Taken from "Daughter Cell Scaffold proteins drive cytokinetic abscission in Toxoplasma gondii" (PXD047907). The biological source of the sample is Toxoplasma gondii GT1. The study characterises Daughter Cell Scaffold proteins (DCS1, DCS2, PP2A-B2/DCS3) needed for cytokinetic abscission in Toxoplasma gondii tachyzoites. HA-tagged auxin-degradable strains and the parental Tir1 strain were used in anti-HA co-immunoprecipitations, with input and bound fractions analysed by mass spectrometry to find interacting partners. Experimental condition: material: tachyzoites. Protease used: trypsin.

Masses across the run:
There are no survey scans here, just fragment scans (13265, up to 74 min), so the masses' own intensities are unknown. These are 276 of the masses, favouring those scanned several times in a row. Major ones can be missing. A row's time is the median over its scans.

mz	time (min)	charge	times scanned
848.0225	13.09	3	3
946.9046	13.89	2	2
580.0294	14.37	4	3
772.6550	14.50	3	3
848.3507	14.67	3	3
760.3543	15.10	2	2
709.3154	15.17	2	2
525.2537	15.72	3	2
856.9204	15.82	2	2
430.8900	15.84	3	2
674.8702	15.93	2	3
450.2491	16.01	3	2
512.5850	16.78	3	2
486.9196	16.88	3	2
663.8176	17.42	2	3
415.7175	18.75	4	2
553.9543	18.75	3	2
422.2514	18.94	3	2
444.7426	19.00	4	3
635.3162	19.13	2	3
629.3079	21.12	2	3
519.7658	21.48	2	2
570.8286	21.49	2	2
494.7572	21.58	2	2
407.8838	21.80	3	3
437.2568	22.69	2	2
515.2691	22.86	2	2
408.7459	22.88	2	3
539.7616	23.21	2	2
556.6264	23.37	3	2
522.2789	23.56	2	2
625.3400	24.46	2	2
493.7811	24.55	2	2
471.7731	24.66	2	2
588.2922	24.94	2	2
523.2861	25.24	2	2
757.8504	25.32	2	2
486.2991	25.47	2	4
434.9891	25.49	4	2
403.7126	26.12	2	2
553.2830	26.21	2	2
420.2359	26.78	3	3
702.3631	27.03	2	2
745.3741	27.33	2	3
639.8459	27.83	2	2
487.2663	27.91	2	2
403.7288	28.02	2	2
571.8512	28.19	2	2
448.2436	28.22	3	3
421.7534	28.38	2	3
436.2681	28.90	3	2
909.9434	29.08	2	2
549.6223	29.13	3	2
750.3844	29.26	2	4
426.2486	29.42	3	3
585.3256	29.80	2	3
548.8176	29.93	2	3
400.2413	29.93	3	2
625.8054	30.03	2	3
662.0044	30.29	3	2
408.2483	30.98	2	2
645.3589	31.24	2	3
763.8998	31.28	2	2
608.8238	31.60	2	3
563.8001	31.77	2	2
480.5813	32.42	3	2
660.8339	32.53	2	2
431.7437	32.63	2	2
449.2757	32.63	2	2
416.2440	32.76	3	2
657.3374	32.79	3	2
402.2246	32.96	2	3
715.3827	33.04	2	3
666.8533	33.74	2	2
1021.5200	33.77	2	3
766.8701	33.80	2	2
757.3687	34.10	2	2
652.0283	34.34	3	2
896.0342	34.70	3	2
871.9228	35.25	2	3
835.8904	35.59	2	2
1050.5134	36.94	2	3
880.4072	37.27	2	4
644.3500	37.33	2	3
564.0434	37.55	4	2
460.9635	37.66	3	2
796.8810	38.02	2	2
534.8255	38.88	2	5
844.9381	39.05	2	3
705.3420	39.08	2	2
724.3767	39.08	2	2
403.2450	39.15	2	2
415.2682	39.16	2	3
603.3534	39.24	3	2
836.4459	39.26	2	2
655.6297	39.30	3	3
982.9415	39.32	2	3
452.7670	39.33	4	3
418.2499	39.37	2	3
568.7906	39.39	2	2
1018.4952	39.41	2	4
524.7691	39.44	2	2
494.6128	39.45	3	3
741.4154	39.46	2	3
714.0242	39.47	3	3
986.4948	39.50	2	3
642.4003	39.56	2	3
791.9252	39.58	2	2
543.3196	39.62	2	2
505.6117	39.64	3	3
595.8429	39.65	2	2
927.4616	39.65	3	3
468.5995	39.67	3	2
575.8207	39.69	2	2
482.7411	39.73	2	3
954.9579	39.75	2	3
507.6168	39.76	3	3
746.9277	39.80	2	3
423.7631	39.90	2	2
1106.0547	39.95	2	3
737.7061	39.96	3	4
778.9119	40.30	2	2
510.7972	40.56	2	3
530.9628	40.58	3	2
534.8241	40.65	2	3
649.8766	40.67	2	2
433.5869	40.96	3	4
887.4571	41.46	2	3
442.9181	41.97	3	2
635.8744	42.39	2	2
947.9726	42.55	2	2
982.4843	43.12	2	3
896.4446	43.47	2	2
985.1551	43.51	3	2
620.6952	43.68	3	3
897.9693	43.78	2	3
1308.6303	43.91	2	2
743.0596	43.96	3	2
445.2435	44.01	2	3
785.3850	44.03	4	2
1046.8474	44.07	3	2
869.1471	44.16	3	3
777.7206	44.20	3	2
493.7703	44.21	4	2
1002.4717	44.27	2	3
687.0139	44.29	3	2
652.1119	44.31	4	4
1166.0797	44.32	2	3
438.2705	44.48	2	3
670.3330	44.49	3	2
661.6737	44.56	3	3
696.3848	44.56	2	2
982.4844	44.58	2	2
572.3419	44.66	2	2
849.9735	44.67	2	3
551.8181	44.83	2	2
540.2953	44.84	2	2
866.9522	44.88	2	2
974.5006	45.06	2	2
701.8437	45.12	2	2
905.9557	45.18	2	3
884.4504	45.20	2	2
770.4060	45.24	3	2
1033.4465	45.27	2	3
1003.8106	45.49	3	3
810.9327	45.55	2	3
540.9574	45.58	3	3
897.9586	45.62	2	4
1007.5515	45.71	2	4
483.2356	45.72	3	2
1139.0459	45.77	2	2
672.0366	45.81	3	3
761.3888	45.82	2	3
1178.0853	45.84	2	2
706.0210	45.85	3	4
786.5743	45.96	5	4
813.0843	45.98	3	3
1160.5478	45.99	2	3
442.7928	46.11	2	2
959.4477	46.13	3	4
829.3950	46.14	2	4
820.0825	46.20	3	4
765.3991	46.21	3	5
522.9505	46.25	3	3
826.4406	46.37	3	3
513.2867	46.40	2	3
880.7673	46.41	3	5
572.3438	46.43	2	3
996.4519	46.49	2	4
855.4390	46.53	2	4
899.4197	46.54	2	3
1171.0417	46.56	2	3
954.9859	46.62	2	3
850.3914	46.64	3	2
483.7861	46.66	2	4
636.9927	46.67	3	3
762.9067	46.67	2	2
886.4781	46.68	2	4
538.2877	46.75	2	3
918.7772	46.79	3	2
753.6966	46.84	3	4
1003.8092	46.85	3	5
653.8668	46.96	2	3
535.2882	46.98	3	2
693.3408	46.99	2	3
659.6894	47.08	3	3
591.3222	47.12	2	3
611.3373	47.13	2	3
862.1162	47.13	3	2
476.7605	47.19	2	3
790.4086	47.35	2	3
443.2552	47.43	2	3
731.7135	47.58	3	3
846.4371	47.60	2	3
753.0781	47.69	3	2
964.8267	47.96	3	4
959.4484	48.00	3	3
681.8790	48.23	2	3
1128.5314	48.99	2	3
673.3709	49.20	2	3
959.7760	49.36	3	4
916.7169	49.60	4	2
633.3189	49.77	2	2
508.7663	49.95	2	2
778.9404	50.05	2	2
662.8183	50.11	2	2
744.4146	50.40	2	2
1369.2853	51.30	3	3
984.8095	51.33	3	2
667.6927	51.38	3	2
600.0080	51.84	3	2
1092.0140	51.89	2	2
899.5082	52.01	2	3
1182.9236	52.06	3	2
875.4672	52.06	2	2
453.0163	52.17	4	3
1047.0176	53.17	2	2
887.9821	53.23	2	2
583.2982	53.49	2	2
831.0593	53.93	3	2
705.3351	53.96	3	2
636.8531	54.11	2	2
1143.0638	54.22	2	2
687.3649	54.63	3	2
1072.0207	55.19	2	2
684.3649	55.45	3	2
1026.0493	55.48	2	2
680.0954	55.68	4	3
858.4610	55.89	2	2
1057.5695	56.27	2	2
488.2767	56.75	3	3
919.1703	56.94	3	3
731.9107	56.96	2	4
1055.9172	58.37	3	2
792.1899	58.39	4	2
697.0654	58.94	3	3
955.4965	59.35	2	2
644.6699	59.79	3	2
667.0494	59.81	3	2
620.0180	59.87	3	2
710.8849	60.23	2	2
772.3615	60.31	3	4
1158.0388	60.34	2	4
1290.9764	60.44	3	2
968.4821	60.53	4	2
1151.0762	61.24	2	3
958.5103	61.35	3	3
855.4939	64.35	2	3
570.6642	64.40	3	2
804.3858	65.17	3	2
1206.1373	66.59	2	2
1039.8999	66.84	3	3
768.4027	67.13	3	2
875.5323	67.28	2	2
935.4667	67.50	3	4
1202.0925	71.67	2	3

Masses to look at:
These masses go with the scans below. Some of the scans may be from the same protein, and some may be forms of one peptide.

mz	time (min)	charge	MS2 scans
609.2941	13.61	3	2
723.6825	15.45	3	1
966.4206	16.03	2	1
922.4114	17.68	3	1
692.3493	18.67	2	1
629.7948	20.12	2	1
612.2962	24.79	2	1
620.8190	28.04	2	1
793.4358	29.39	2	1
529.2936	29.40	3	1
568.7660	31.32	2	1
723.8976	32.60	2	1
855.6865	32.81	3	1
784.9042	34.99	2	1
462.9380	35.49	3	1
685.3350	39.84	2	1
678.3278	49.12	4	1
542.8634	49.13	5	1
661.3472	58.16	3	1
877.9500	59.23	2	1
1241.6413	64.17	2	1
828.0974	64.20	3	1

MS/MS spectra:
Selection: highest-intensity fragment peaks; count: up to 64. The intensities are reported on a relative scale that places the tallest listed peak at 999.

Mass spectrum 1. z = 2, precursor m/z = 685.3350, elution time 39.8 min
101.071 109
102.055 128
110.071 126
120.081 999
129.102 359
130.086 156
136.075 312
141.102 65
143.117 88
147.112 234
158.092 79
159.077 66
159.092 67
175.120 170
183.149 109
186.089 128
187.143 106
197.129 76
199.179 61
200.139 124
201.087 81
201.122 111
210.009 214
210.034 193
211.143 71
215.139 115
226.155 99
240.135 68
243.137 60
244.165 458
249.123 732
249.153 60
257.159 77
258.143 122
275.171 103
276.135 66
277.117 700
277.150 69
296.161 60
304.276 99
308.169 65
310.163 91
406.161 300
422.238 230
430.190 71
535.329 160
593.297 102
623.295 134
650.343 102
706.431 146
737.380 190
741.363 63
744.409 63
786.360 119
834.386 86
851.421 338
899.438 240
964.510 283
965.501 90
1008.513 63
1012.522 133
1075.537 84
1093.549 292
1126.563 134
Marked peaks: 101.071 = imm Q, 102.055 = imm E, 120.081 = imm F, 129.102 = y1-H2O, 130.086 = y1-NH3, 147.112 = y1, 249.123 = a2, 257.159 = y2-H2O, 258.143 = y2-NH3, 275.171 = y2, 276.135 = internal-FQ, 277.117 = b2, 406.161 = b3, 422.238 = y3, 430.190 = internal-LNSD, 535.329 = y4, 650.343 = y5, 737.380 = y6, 834.386 = y7-NH3, 851.421 = y7, 964.510 = y8, 1075.537 = y9-H2O, 1093.549 = y9
Best candidate: FEELNSDLFQK, 0.99
Protein: Chaperonin protein BiP (TGGT1_311720, A0A125YJG4)

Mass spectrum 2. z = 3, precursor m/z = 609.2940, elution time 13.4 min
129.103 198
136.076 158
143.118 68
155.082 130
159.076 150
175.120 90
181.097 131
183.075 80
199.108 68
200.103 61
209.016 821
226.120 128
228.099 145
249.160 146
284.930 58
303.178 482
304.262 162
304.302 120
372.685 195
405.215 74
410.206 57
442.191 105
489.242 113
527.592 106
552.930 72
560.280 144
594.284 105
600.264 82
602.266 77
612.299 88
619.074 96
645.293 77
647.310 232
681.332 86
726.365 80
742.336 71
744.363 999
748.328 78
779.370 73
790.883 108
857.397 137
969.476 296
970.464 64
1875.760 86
Marked peaks: 159.076 = b2, 175.120 = y1, 226.120 = internal-PQ, 228.099 = b3-H2O, 303.178 = y2, 372.685 = y7 2+, 410.206 = internal-PQPS, 442.191 = internal-SPEQ, 489.242 = y4, 527.592 = y14 3+, 560.280 = y5, 600.264 = b6, 612.299 = internal-PEQKE, 647.310 = y6, 744.363 = y7, 790.883 = y14 2+, 857.397 = b8, 969.476 = y9
Best candidate: ASSPEQKEPQPSAADQR, 0.99
Protein: GTPase activating protein for Arf protein (TGGT1_309220, S7W7Q4)

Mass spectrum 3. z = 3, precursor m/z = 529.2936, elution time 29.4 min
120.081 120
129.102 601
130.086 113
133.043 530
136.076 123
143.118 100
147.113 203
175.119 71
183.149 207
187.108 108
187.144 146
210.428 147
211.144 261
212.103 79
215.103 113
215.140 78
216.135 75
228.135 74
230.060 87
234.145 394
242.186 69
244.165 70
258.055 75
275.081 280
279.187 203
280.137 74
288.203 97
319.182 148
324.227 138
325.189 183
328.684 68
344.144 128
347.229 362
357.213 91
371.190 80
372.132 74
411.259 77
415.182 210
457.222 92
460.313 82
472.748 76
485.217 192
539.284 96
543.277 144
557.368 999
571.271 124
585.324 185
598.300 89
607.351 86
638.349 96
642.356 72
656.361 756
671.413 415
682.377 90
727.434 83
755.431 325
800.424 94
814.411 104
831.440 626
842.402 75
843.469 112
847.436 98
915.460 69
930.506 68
Marked peaks: 129.102 = y1-H2O, 130.086 = y1-NH3, 133.043 = imm C(cam), 147.113 = y1, 183.149 = internal-PI-CO, 187.108 = internal-DV-CO, 211.144 = internal-PI, 212.103 = internal-NP, 215.103 = internal-DV, 216.135 = y2-H2O, 234.145 = y2, 242.186 = b2, 275.081 = internal-C[Carbamidomethyl]N, 279.187 = y5 2+, 324.227 = internal-PII, 325.189 = internal-NPI, 328.684 = b6 2+, 344.144 = internal-DVE, 347.229 = y3, 357.213 = b3, 372.132 = internal-C[Carbamidomethyl]NP, 411.259 = internal-PIIS, 415.182 = internal-DVEA, 460.313 = y4, 485.217 = internal-C[Carbamidomethyl]NPI, 557.368 = y5, 585.324 = b5, 638.349 = b6-H2O, 656.361 = b6, 671.413 = y6, 727.434 = a7, 755.431 = b7, 814.411 = y7-NH3, 831.440 = y7, 915.460 = b8, 930.506 = y8
Best candidate: LKDVEAVC[Carbamidomethyl]NPIISK, 0.99
Protein: Chaperonin protein BiP (TGGT1_311720, A0A125YJG4)

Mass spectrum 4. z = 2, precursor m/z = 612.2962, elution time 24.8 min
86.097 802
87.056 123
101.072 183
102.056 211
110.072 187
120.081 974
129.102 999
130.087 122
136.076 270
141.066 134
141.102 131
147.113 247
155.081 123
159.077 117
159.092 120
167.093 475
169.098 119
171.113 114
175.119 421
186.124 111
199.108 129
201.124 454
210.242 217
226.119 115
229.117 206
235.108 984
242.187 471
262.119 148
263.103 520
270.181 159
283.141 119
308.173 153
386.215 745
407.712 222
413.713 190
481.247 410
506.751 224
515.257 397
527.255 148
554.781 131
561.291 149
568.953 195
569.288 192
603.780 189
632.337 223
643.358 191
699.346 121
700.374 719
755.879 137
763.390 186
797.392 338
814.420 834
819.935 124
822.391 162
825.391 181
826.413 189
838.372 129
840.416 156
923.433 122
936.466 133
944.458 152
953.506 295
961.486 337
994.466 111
Marked peaks: 87.056 = imm N, 102.056 = imm E, 120.081 = imm F, 175.119 = y1, 186.124 = internal-GK, 235.108 = a2, 262.119 = internal-FN, 263.103 = b2, 386.215 = y3, 407.712 = y7 2+, 481.247 = y8 2+, 515.257 = y4, 554.781 = y9 2+, 603.780 = precursor-NH3 2+, 643.358 = y5, 700.374 = y6, 797.392 = y7-NH3, 814.420 = y7, 838.372 = b7, 944.458 = y8-NH3, 961.486 = y8
Best candidate: DFFNGKEPNR, 0.99
Protein: Chaperonin protein BiP (TGGT1_311720, A0A125YJG4)

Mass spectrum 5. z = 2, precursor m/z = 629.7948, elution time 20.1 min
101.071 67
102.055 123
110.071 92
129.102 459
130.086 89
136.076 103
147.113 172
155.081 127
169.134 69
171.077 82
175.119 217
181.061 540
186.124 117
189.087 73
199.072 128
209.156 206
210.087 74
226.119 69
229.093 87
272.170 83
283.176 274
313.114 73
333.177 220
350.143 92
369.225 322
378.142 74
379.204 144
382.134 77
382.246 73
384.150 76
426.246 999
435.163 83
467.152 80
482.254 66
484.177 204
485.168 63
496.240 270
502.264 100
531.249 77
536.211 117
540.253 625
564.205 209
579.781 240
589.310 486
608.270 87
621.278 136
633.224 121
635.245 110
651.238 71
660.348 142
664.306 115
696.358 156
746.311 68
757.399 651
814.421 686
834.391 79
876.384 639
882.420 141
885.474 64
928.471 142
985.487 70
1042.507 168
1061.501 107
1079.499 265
Marked peaks: 102.055 = a1, 136.076 = imm Y, 155.081 = internal-GP, 175.119 = y1, 189.087 = a2, 199.072 = b2-H2O, 226.119 = internal-GPA, 229.093 = internal-GGN, 272.170 = y2, 313.114 = b4-H2O, 369.225 = y3, 379.204 = y7 2+, 426.246 = y4, 484.177 = b6-H2O, 485.168 = b6-NH3, 589.310 = y5, 621.278 = precursor-NH3 2+, 660.348 = y6, 757.399 = y7, 814.421 = y8, 928.471 = y9, 985.487 = y10, 1042.507 = y11
Best candidate: ESGGNGPAYGPPR, 0.99
Protein: Splicing factor SF2 (TGGT1_319530, S7UJA0)
Probably co-isolated: VPGKPDSEWSR (2+), giving 382.246 = b4, 664.306 = y5, 876.384 = y7, 1061.501 = y9

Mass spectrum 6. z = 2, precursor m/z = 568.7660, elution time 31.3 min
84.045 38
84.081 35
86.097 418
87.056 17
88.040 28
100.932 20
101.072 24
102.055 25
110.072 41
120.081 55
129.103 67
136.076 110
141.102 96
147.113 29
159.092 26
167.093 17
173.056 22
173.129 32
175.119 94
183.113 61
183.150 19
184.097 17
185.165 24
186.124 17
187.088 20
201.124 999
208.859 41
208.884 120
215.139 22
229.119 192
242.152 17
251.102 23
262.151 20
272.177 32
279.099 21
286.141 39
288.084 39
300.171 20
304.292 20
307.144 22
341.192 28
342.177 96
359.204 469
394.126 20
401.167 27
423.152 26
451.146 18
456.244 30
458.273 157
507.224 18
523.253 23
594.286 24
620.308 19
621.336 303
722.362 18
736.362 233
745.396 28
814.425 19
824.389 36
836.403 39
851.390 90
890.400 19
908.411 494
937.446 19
Marked peaks: 86.097 = imm L/I, 88.040 = a1, 136.076 = imm Y, 173.056 = internal-GD, 175.119 = y1, 201.124 = a2, 229.119 = b2, 251.102 = internal-DY-CO, 262.151 = y2, 279.099 = internal-DY, 286.141 = b3, 288.084 = internal-GDD, 341.192 = y3-H2O, 342.177 = y3-NH3, 359.204 = y3, 394.126 = internal-DDY, 401.167 = b4, 451.146 = internal-GDDY, 458.273 = y4, 621.336 = y5, 736.362 = y6, 851.390 = y7, 890.400 = y8-H2O, 908.411 = y8
Best candidate: DLGDDYVPSR, 0.99
Protein: Splicing factor SF2 (TGGT1_319530, S7UJA0)

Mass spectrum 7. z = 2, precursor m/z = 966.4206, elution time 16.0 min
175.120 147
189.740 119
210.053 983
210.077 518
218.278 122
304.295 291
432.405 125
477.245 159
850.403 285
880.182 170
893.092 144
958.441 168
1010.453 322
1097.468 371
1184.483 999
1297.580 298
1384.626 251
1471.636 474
Marked peaks: 175.120 = y1, 477.245 = y4, 850.403 = y8, 1097.468 = y10, 1184.483 = y11, 1297.580 = y12, 1384.626 = y13, 1471.636 = y14
Best candidate: SASSQSSLSSC[Carbamidomethyl]SSAQNTSR, 0.90
Protein: RNA pseudouridine synthase superfamily protein (TGGT1_316680, S7W0Z9)

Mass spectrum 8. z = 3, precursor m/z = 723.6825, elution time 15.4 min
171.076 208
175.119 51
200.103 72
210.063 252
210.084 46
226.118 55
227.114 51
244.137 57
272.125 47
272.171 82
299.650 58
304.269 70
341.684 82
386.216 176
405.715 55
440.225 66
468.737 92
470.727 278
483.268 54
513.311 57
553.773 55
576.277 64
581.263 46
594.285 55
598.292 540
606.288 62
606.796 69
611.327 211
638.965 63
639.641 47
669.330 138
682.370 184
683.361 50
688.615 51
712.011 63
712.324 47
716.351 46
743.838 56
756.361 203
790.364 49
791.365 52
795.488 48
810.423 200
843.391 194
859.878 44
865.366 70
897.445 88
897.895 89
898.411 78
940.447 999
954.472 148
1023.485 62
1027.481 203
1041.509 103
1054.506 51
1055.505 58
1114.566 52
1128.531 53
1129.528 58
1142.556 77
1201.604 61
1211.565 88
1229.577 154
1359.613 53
Marked peaks: 175.119 = y1, 200.103 = internal-AQ, 227.114 = b2-NH3, 244.137 = b2, 272.125 = internal-SPS, 272.171 = y2, 299.650 = y5 2+, 341.684 = b8 2+, 386.216 = y3, 405.715 = b9 2+, 440.225 = b10-H2O 2+, 468.737 = b11-H2O 2+, 470.727 = y9 2+, 483.268 = b5, 581.263 = y5-NH3, 598.292 = y5, 606.288 = b14-H2O 2+, 611.327 = b7, 669.330 = y6, 682.370 = b8, 756.361 = y7, 810.423 = b9, 843.391 = y8, 897.445 = b10, 940.447 = y9, 954.472 = b11, 1023.485 = b12-H2O, 1027.481 = y10, 1041.509 = b12, 1114.566 = a13, 1128.531 = y11, 1129.528 = y11 13C, 1142.556 = b13, 1211.565 = b14-H2O, 1229.577 = b14, 1359.613 = y14
Best candidate: SRPAAGAAQSGSTSPSSAPDNPR, 0.99
Protein: Elongation factor Tu GTP binding domain-containing protein (TGGT1_268710, S7V5A5)

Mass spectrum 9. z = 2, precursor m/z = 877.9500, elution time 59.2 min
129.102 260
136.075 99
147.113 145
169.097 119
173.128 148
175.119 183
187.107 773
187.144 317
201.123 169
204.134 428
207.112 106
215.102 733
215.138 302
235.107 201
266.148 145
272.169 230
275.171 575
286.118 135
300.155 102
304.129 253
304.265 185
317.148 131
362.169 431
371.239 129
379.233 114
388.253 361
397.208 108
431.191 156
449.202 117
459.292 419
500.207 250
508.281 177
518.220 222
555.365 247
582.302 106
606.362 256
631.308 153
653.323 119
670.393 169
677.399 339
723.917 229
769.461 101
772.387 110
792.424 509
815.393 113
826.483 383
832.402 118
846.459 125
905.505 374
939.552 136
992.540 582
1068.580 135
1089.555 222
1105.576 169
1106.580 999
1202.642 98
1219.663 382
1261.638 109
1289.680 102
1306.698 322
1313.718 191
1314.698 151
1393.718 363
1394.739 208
Marked peaks: 129.102 = y1-H2O, 147.113 = y1, 173.128 = internal-SL-CO, 187.107 = a2, 201.123 = internal-SL, 204.134 = y2, 207.112 = internal-FS-CO, 215.102 = b2, 235.107 = internal-FS, 275.171 = y3, 300.155 = internal-LDA, 362.169 = b3, 388.253 = y4, 431.191 = b4-H2O, 449.202 = b4, 459.292 = y5, 518.220 = b5-H2O, 606.362 = y6, 631.308 = b6-H2O, 677.399 = y7, 792.424 = y8, 905.505 = y9, 992.540 = y10, 1089.555 = y11-NH3, 1106.580 = y11, 1202.642 = y12-NH3, 1219.663 = y12, 1289.680 = y13-NH3, 1306.698 = y13, 1393.718 = y14
Best candidate: DVFSSLNSLDAFALAGK, 0.99
Protein: GTPase activating protein for Arf protein (TGGT1_309220, S7W7Q4)

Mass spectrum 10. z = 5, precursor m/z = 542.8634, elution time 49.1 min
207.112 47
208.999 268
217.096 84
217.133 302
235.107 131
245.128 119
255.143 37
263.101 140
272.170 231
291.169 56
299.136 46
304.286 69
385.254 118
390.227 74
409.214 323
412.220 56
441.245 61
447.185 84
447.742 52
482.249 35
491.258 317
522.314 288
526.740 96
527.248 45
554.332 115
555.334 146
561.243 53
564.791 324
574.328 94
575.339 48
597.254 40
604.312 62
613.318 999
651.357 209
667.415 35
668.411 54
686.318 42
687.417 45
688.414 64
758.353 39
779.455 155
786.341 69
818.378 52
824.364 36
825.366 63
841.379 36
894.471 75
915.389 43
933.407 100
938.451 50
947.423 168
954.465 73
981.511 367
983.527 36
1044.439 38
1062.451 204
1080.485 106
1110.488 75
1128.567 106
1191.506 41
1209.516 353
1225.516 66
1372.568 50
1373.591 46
Marked peaks: 217.133 = internal-PF-CO, 235.107 = a2, 245.128 = internal-PF, 255.143 = y2-NH3, 263.101 = b2, 272.170 = y2, 385.254 = y3, 390.227 = y6 2+, 409.214 = y10 3+, 447.185 = internal-PFSD, 447.742 = y7 2+, 482.249 = y8-H2O 2+, 491.258 = y8 2+, 522.314 = y4, 561.243 = internal-HFFE, 564.791 = y9 2+, 604.312 = y10-H2O 2+, 613.318 = y10 2+, 651.357 = y5, 779.455 = y6, 786.341 = b7, 894.471 = y7, 915.389 = b8-H2O, 933.407 = b8, 954.465 = y15-NH3 2+, 981.511 = y8, 1062.451 = b9-H2O, 1080.485 = b9, 1128.567 = y9, 1191.506 = b10-H2O, 1209.516 = b10, 1372.568 = b11
Best candidate: FDGDLTHFFEYIPFSDKEHLPR, 0.99
Protein: DnaJ domain-containing protein (TGGT1_315690, S7UM22)

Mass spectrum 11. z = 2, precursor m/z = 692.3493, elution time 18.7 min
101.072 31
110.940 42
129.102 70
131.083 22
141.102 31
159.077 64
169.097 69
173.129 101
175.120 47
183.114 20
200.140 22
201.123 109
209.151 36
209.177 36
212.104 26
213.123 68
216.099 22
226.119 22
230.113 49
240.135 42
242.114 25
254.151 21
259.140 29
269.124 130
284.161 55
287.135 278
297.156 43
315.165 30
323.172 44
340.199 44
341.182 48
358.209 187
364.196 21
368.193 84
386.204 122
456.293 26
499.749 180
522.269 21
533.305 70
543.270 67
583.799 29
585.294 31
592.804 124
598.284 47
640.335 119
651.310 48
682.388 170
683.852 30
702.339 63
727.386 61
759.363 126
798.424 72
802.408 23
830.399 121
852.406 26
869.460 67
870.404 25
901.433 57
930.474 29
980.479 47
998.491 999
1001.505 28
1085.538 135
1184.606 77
Marked peaks: 101.072 = imm Q, 129.102 = y1-H2O, 131.083 = a2, 141.102 = internal-PA-CO, 159.077 = b2, 169.097 = internal-PA, 212.104 = b3-H2O, 226.119 = internal-PQ, 230.113 = b3, 240.135 = internal-PAA, 254.151 = internal-GVP, 259.140 = a4, 269.124 = b4-H2O, 287.135 = b4, 297.156 = internal-PAAG, 358.209 = a5, 368.193 = b5-H2O, 386.204 = b5, 499.749 = y11 2+, 522.269 = internal-PAAGPQ, 702.339 = y7, 759.363 = y8, 830.399 = y9, 901.433 = y10, 980.479 = y11-H2O, 998.491 = y11
Best candidate: SAAGVPAAGPQEGSGK, 0.99
Protein: GTPase activating protein for Arf protein (TGGT1_309220, S7W7Q4)

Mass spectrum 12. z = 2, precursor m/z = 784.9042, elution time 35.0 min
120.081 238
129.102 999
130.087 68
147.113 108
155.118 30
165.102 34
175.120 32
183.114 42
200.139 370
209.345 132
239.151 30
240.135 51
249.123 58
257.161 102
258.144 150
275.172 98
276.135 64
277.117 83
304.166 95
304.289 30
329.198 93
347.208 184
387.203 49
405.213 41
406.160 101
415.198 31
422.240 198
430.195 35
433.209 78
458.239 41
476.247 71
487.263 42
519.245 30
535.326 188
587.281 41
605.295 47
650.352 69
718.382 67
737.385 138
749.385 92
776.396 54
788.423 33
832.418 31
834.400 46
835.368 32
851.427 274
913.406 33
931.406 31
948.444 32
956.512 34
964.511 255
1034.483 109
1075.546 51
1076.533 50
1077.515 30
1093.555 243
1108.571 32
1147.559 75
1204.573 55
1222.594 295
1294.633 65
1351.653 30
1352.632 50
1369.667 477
Against scan 1, the neutral mass is about 199.14 Da heavier. Recurring here: that scan's y2, y3, y4, y5, y6, y7, y8 and y9. Moved by the same mass: that scan's b2 to 476.247 (b4 here), b3 to 605.295 (b5 here).
Marked peaks: 120.081 = imm F, 129.102 = y1-H2O, 130.087 = y1-NH3, 147.113 = y1, 183.114 = b2-NH3, 200.139 = b2, 249.123 = internal-FE-CO, 257.161 = y2-H2O, 258.144 = y2-NH3, 275.172 = y2, 276.135 = internal-FQ, 277.117 = internal-FE, 329.198 = b3-H2O, 347.208 = b3, 405.213 = y3-NH3, 406.160 = internal-FEE, 422.240 = y3, 430.195 = internal-LNSD, 458.239 = b4-H2O, 476.247 = b4, 519.245 = internal-FEEL, 535.326 = y4, 587.281 = b5-H2O, 605.295 = b5, 650.352 = y5, 718.382 = b6, 737.385 = y6, 749.385 = y12 2+, 776.396 = precursor-NH3 2+, 832.418 = b7, 834.400 = y7-NH3, 851.427 = y7, 964.511 = y8, 1034.483 = b9, 1075.546 = y9-H2O, 1076.533 = y9-NH3, 1093.555 = y9, 1147.559 = b10, 1222.594 = y10, 1294.633 = b11, 1351.653 = y11-H2O, 1352.632 = y11-NH3, 1369.667 = y11
Best candidate: AKFEELNSDLFQK, 0.99
Protein: Chaperonin protein BiP (TGGT1_311720, A0A125YJG4)

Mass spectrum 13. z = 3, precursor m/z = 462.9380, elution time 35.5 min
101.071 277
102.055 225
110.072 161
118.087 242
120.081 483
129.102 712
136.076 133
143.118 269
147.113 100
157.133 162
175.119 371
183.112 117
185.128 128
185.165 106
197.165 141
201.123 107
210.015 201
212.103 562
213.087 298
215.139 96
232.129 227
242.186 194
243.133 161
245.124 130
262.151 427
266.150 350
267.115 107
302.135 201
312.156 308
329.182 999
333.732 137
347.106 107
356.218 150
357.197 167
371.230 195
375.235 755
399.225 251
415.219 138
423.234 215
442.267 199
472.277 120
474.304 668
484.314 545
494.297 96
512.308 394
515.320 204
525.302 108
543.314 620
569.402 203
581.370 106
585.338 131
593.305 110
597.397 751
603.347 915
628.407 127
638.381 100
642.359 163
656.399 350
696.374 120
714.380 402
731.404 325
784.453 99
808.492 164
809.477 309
Marked peaks: 101.071 = imm Q, 102.055 = imm E, 175.119 = y1, 242.186 = b2, 245.124 = y2-NH3, 262.151 = y2, 302.135 = internal-TEA, 357.197 = y6-H2O 2+, 375.235 = y3, 415.219 = internal-ITEA, 472.277 = b4, 474.304 = y4, 515.320 = a5, 525.302 = b5-H2O, 543.314 = b5, 585.338 = y5-H2O, 603.347 = y5, 628.407 = a6, 656.399 = b6, 714.380 = y6-NH3, 731.404 = y6, 784.453 = b7
Best candidate: KITEALQEVLSR, 0.99
Protein: GTPase activating protein for Arf protein (TGGT1_309220, S7W7Q4)
Probably co-isolated: LKELLPNV (2+), giving 118.087 = y1, 232.129 = y2, 329.182 = y3, 371.230 = b3, 442.267 = y4, 484.314 = b4, 597.397 = b5, 808.492 = b7

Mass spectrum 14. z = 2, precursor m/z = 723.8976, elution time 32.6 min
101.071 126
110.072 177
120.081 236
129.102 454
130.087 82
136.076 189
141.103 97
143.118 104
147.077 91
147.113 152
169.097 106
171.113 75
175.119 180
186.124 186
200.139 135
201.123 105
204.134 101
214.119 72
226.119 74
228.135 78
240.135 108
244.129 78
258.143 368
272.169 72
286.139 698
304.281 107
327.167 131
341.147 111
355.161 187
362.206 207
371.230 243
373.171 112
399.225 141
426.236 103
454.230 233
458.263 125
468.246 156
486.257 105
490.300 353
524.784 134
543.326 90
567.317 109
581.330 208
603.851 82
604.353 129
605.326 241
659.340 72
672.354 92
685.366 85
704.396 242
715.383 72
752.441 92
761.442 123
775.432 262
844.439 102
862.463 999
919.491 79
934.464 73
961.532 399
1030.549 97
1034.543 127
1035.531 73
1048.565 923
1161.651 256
Marked peaks: 129.102 = y1-H2O, 130.087 = y1-NH3, 143.118 = internal-GI-CO, 147.113 = y1, 171.113 = internal-GI, 186.124 = y2-H2O, 201.123 = internal-LS, 204.134 = y2, 244.129 = internal-DK, 258.143 = a3, 286.139 = b3, 362.206 = y4, 371.230 = a4, 373.171 = internal-SAVD, 399.225 = b4, 458.263 = a5, 468.246 = b5-H2O, 486.257 = b5, 490.300 = y5, 524.784 = y11 2+, 567.317 = b6-H2O, 581.330 = y12 2+, 605.326 = y6, 672.354 = b7, 704.396 = y7, 715.383 = precursor-NH3 2+, 775.432 = y8, 862.463 = y9, 961.532 = y10, 1030.549 = y11-H2O, 1048.565 = y11, 1161.651 = y12
Best candidate: N[Deamidated]GILSVSAVDKGTGK, 0.98
Protein: Chaperonin protein BiP (TGGT1_311720, A0A125YJG4)

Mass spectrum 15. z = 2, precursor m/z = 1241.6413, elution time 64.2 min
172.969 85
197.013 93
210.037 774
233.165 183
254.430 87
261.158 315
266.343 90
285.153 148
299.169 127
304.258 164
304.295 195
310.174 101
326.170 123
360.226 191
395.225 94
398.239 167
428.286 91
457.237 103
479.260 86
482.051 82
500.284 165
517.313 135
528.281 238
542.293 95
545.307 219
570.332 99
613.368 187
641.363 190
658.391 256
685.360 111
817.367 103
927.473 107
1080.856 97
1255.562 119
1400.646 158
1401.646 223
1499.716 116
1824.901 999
Marked peaks: 233.165 = a2, 261.158 = b2, 285.153 = internal-VAN, 299.169 = internal-ANL, 310.174 = y2, 326.170 = internal-PLD, 360.226 = b3, 398.239 = internal-VANL, 457.237 = y3, 517.313 = a5, 528.281 = b5-NH3, 545.307 = b5, 570.332 = y4, 641.363 = b6-NH3, 658.391 = b6, 685.360 = y5, 927.473 = y7, 1400.646 = y11, 1401.646 = y11 13C, 1499.716 = y12, 1824.901 = y15
Best candidate: IFVANLPLDVTENELEDLFYK, 0.99
Protein: Splicing factor SF2 (TGGT1_319530, S7UJA0)

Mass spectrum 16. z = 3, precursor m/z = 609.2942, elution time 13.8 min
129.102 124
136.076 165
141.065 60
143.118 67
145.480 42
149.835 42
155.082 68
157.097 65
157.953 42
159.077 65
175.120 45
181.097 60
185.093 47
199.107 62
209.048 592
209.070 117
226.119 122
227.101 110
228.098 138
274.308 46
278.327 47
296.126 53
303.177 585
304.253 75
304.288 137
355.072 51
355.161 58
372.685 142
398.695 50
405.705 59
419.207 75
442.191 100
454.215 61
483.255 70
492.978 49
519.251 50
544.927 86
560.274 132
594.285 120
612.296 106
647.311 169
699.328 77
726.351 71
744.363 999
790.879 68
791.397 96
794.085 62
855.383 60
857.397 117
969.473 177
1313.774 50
The same precursor as scan 2 and at about the same time. The peaks in common include scan 2's y1, y2, y5, y6, y7, y7 2+, y9 and y14 2+.
Marked peaks: 141.065 = b2-H2O, 157.097 = internal-SP-CO, 159.077 = b2, 175.120 = y1, 185.093 = internal-SP, 199.107 = internal-PE-CO, 226.119 = internal-PQ, 227.101 = internal-PE, 228.098 = b3-H2O, 303.177 = y2, 355.161 = internal-PEQ, 372.685 = y7 2+, 442.191 = internal-SPEQ, 483.255 = internal-PEQK, 560.274 = y5, 612.296 = internal-PEQKE, 647.311 = y6, 726.351 = y7-H2O, 744.363 = y7, 790.879 = y14 2+, 855.383 = y8-NH3, 857.397 = b8, 969.473 = y9
Best candidate: ASSPEQKEPQPSAADQR, 0.99
Protein: GTPase activating protein for Arf protein (TGGT1_309220, S7W7Q4)

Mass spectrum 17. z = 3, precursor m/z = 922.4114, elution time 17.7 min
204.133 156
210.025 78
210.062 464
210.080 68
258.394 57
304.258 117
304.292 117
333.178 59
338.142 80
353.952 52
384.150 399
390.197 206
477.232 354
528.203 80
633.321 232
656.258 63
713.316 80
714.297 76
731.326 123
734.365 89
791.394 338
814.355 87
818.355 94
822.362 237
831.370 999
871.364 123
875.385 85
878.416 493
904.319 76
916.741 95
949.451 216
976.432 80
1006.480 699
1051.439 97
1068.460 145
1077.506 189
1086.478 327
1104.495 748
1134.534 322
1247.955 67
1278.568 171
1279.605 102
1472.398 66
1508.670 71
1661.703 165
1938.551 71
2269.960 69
Marked peaks: 204.133 = y2, 333.178 = y3, 384.150 = internal-PGGGD, 390.197 = y4, 477.232 = y5, 633.321 = y7, 713.316 = b8-H2O, 714.297 = b8-NH3, 731.326 = b8, 734.365 = y8, 791.394 = y9, 818.355 = b9, 822.362 = y21-H2O 2+, 831.370 = y21 2+, 871.364 = b22-H2O 2+, 875.385 = b10, 878.416 = y10, 916.741 = precursor-NH3 3+, 949.451 = y11, 976.432 = b11, 1006.480 = y12, 1077.506 = y13, 1086.478 = b13-H2O, 1104.495 = b13, 1134.534 = y14, 1278.568 = y16
Best candidate: NKDSGTGASGTGAPGGGDGSGAGASGTGVSGEGK, 0.99
Protein: RNA pseudouridine synthase superfamily protein (TGGT1_316680, S7W0Z9)

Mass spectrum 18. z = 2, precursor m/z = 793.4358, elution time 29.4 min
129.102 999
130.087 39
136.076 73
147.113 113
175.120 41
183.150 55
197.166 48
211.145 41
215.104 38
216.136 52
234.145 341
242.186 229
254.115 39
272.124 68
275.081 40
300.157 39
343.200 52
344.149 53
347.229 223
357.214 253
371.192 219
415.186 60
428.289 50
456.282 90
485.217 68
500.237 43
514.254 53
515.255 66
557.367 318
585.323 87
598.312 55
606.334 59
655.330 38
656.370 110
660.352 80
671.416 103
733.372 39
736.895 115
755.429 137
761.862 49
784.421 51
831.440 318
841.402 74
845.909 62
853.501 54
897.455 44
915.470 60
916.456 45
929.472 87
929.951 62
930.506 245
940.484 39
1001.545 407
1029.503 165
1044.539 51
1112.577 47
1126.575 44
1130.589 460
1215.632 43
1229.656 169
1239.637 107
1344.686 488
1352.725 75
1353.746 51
The same neutral mass as scan 3, in a different charge state and at about the same time. Shared peaks include that scan's b7, b8, y1, y2, y3, y5, y7 and y8.
Marked peaks: 129.102 = y1-H2O, 130.087 = y1-NH3, 147.113 = y1, 183.150 = internal-PI-CO, 211.145 = internal-PI, 215.104 = internal-DV, 216.136 = y2-H2O, 234.145 = y2, 242.186 = b2, 275.081 = internal-C[Carbamidomethyl]N, 300.157 = internal-VEA, 343.200 = internal-KDV, 347.229 = y3, 357.214 = b3, 428.289 = a4, 456.282 = b4, 485.217 = internal-C[Carbamidomethyl]NPI, 515.255 = b9 2+, 557.367 = y5, 585.323 = b5, 736.895 = y13 2+, 755.429 = b7, 831.440 = y7, 897.455 = b8-H2O, 915.470 = b8, 930.506 = y8, 1001.545 = y9, 1029.503 = b9, 1112.577 = y10-H2O, 1130.589 = y10, 1229.656 = y11, 1239.637 = b11, 1344.686 = y12, 1352.725 = b12
Best candidate: LKDVEAVC[Carbamidomethyl]NPIISK, 0.99
Protein: Chaperonin protein BiP (TGGT1_311720, A0A125YJG4)

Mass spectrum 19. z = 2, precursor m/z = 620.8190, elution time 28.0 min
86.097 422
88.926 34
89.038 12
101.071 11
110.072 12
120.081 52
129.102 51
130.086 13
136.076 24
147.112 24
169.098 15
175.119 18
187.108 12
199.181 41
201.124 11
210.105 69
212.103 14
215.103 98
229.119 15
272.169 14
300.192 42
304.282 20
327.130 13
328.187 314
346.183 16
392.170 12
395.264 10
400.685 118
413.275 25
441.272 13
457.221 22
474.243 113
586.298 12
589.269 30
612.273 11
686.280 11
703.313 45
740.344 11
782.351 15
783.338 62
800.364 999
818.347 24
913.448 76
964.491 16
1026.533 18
Marked peaks: 86.097 = imm L/I, 101.071 = imm Q, 175.119 = y1, 187.108 = a2, 201.124 = internal-DI-CO, 212.103 = internal-PN, 215.103 = b2, 229.119 = internal-DI, 300.192 = a3, 327.130 = internal-PND, 328.187 = b3, 346.183 = y3, 392.170 = y7-NH3 2+, 400.685 = y7 2+, 413.275 = a4, 441.272 = b4, 474.243 = y4, 589.269 = y5, 686.280 = y6-NH3, 703.313 = y6, 782.351 = y7-H2O, 783.338 = y7-NH3, 800.364 = y7, 913.448 = y8, 1026.533 = y9
Best candidate: VDIIPNDQGNR, 0.99
Protein: Chaperonin protein BiP (TGGT1_311720, A0A125YJG4)

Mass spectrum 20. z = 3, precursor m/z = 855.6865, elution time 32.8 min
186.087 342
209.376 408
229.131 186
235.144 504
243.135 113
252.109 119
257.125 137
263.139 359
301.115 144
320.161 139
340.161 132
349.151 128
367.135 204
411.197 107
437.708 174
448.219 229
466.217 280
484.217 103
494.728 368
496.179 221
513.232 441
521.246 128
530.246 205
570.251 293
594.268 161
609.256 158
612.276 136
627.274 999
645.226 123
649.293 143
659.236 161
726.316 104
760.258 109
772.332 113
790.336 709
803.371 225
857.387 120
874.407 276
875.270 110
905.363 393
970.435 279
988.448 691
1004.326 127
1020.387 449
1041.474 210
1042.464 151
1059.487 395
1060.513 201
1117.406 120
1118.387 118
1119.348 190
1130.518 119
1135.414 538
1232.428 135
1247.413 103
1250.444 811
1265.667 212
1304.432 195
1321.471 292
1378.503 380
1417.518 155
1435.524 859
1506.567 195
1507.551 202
Marked peaks: 186.087 = internal-GQ, 235.144 = a2, 243.135 = y2-H2O, 252.109 = internal-GGH, 257.125 = internal-AGGA, 263.139 = b2, 301.115 = internal-GGAD, 320.161 = b3, 340.161 = internal-PGAGG, 349.151 = internal-YGQ, 367.135 = internal-GGHD, 411.197 = internal-PGAGGA, 448.219 = b4, 513.232 = y4, 570.251 = y5, 609.256 = y6-H2O, 627.274 = y6, 649.293 = b7, 772.332 = y7-H2O, 790.336 = y7, 803.371 = b9, 874.407 = b10, 905.363 = y8, 970.435 = b12-H2O, 988.448 = b12, 1020.387 = y9, 1041.474 = b13-H2O, 1042.464 = b13-NH3, 1059.487 = b13, 1117.406 = y10-H2O, 1130.518 = b14, 1135.414 = y10, 1232.428 = y11-H2O, 1250.444 = y11, 1321.471 = y12, 1378.503 = y13, 1417.518 = y14-H2O, 1435.524 = y14, 1506.567 = y15
Best candidate: VYGQSGGPGAGGAAGGADDDDYGGHDEL, 0.99
Protein: Chaperonin protein BiP (TGGT1_311720, A0A125YJG4)

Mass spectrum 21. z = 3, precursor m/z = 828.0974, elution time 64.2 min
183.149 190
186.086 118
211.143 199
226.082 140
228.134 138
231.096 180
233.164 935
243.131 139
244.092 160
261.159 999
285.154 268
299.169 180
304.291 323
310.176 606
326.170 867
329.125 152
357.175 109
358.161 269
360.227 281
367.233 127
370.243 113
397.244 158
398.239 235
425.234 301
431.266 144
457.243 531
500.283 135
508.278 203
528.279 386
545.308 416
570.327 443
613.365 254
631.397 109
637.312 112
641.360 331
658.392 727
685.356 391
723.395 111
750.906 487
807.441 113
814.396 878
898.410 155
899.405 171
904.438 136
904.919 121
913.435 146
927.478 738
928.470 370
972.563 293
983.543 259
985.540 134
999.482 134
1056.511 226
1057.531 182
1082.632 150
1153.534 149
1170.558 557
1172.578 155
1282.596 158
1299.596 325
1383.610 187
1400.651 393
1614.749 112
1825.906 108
Same neutral mass as scan 15, in a different charge state and at about the same time. Recurring here: scan 15's b5, b6, y2, y3, y4, y5, y7 and y11.
Marked peaks: 183.149 = internal-LP-CO, 186.086 = internal-AN, 211.143 = internal-LP, 226.082 = internal-EN-H2O, 228.134 = internal-NL, 231.096 = internal-TE, 233.164 = a2, 243.131 = internal-EL, 244.092 = internal-EN, 261.159 = b2, 285.154 = internal-VAN, 299.169 = internal-ANL, 310.176 = y2, 326.170 = internal-PLD, 357.175 = internal-NEL, 358.161 = internal-LED, 360.227 = b3, 398.239 = internal-VANL, 431.266 = b4, 457.243 = y3, 528.279 = b5-NH3, 545.308 = b5, 570.327 = y4, 641.360 = b6-NH3, 658.392 = b6, 685.356 = y5, 814.396 = y6, 904.438 = y15-NH3 2+, 927.478 = y7, 983.543 = b9, 1056.511 = y8, 1082.632 = b10, 1153.534 = y9-NH3, 1170.558 = y9, 1282.596 = y10-NH3, 1299.596 = y10, 1383.610 = y11-NH3, 1400.651 = y11, 1614.749 = y13
Best candidate: IFVANLPLDVTENELEDLFYK, 0.99
Protein: Splicing factor SF2 (TGGT1_319530, S7UJA0)

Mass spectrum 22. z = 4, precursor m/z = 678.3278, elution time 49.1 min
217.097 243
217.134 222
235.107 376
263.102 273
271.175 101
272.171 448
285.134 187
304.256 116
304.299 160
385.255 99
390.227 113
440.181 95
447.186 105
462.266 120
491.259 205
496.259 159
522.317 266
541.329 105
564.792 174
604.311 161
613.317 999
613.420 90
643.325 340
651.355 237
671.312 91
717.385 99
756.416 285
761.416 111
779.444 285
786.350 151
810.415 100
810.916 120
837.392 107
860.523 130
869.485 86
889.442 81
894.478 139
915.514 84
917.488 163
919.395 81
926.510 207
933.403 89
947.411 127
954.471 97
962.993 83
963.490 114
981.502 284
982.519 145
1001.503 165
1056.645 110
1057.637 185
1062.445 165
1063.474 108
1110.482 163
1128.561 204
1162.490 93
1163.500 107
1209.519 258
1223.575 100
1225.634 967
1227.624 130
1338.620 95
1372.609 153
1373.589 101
Same neutral mass as scan 10, in a different charge state and at about the same time. Shared peaks include that scan's y6, y6 2+, y7, y8, y8 2+, y9, y9 2+ and y10 2+.
Marked peaks: 235.107 = a2, 263.102 = b2, 272.171 = y2, 285.134 = internal-HF, 385.255 = y3, 390.227 = y6 2+, 440.181 = internal-FEY, 447.186 = internal-PFSD, 491.259 = y8 2+, 522.317 = y4, 564.792 = y9 2+, 604.311 = y10-H2O 2+, 613.317 = y10 2+, 651.355 = y5, 779.444 = y6, 786.350 = b7, 889.442 = y14 2+, 894.478 = y7, 933.403 = b8, 954.471 = y15-NH3 2+, 962.993 = y15 2+, 963.490 = y8-H2O, 981.502 = y8, 1128.561 = y9, 1209.519 = b10, 1225.634 = y10, 1372.609 = b11
Best candidate: FDGDLTHFFEYIPFSDKEHLPR, 0.99
Protein: DnaJ domain-containing protein (TGGT1_315690, S7UM22)

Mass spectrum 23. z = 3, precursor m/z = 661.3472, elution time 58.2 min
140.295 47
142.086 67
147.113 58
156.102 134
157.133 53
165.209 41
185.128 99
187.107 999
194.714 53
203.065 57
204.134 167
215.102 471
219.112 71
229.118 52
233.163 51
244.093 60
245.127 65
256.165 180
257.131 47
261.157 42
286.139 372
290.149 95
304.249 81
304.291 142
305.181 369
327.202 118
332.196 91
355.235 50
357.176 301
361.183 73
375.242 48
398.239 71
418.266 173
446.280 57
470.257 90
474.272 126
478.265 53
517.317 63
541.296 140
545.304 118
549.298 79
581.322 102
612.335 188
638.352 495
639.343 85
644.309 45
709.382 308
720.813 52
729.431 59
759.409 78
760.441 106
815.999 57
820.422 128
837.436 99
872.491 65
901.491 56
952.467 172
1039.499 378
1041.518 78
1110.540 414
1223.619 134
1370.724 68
Marked peaks: 147.113 = y1, 157.133 = internal-AL-CO, 185.128 = internal-AL, 187.107 = a2, 203.065 = internal-SD, 204.134 = y2, 215.102 = b2, 219.112 = internal-AF, 233.163 = internal-FL-CO, 244.093 = internal-DQ, 256.165 = internal-AAL, 261.157 = internal-FL, 286.139 = b3, 290.149 = internal-AAF, 305.181 = y3, 327.202 = internal-AALA, 332.196 = internal-AFL, 355.235 = internal-VAAL, 357.176 = b4, 418.266 = y4, 470.257 = b5, 541.296 = b6, 581.322 = y5, 612.335 = b7, 638.352 = y6, 709.382 = y7, 759.409 = b8, 820.422 = y8-NH3, 837.436 = y8, 872.491 = b9, 952.467 = y9, 1039.499 = y10, 1110.540 = y11, 1223.619 = y12
Best candidate: DVAALAAFLASDQAGYITGK, 0.99
Protein: 3-oxoacyl-[acyl-carrier-protein] reductase (TGGT1_217740, S7V1K3)

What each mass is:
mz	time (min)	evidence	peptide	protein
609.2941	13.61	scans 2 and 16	ASSPEQKEPQPSAADQR	GTPase activating protein for Arf protein (S7W7Q4)
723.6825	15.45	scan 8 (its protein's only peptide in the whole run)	SRPAAGAAQSGSTSPSSAPDNPR	Elongation factor Tu GTP binding domain-containing protein (S7V5A5) (rests on one peptide)
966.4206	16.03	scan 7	SASSQSSLSSC[Carbamidomethyl]SSAQNTSR	RNA pseudouridine synthase superfamily protein (S7W0Z9)
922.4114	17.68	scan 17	NKDSGTGASGTGAPGGGDGSGAGASGTGVSGEGK	RNA pseudouridine synthase superfamily protein (S7W0Z9)
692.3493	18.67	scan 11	SAAGVPAAGPQEGSGK	GTPase activating protein for Arf protein (S7W7Q4)
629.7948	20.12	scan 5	ESGGNGPAYGPPR	Splicing factor SF2 (S7UJA0)
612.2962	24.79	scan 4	DFFNGKEPNR	Chaperonin protein BiP (A0A125YJG4)
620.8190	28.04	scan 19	VDIIPNDQGNR	Chaperonin protein BiP (A0A125YJG4)
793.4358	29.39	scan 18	LKDVEAVC[Carbamidomethyl]NPIISK	Chaperonin protein BiP (A0A125YJG4)
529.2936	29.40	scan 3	LKDVEAVC[Carbamidomethyl]NPIISK	Chaperonin protein BiP (A0A125YJG4)
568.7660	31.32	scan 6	DLGDDYVPSR	Splicing factor SF2 (S7UJA0)
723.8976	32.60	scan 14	N[Deamidated]GILSVSAVDKGTGK	Chaperonin protein BiP (A0A125YJG4)
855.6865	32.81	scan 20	VYGQSGGPGAGGAAGGADDDDYGGHDEL	Chaperonin protein BiP (A0A125YJG4)
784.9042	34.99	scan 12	AKFEELNSDLFQK	Chaperonin protein BiP (A0A125YJG4)
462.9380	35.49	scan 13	KITEALQEVLSR	GTPase activating protein for Arf protein (S7W7Q4)
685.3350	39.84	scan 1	FEELNSDLFQK	Chaperonin protein BiP (A0A125YJG4)
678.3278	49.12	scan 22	FDGDLTHFFEYIPFSDKEHLPR	DnaJ domain-containing protein (S7UM22)
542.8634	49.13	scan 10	FDGDLTHFFEYIPFSDKEHLPR	DnaJ domain-containing protein (S7UM22)
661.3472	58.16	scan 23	DVAALAAFLASDQAGYITGK	3-oxoacyl-[acyl-carrier-protein] reductase (S7V1K3)
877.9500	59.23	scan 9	DVFSSLNSLDAFALAGK	GTPase activating protein for Arf protein (S7W7Q4)
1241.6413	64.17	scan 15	IFVANLPLDVTENELEDLFYK	Splicing factor SF2 (S7UJA0)
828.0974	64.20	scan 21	IFVANLPLDVTENELEDLFYK	Splicing factor SF2 (S7UJA0)

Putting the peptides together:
- Scans 1, 3, 4, 12, 14, 18, 19 and 20: 7 peptides of Chaperonin protein BiP (TGGT1_311720, A0A125YJG4). These scans cover residues 61-71, 333-345, 385-394, 513-527 and 627-668 of its 668 residues.
- Scans 2, 9, 11, 13 and 16: 4 peptides of GTPase activating protein for Arf protein (TGGT1_309220, S7W7Q4). These scans cover residues 3-18, 35-46, 216-232 and 481-497 of its 557 residues.
- Scans 5, 6, 15 and 21: 3 peptides of Splicing factor SF2 (TGGT1_319530, S7UJA0). These scans cover residues 22-42, 115-127 and 203-212 of its 450 residues.
- Scans 7 and 17: 2 peptides of RNA pseudouridine synthase superfamily protein (TGGT1_316680, S7W0Z9). These scans cover residues 2226-2259 and 2553-2571 of its 2780 residues.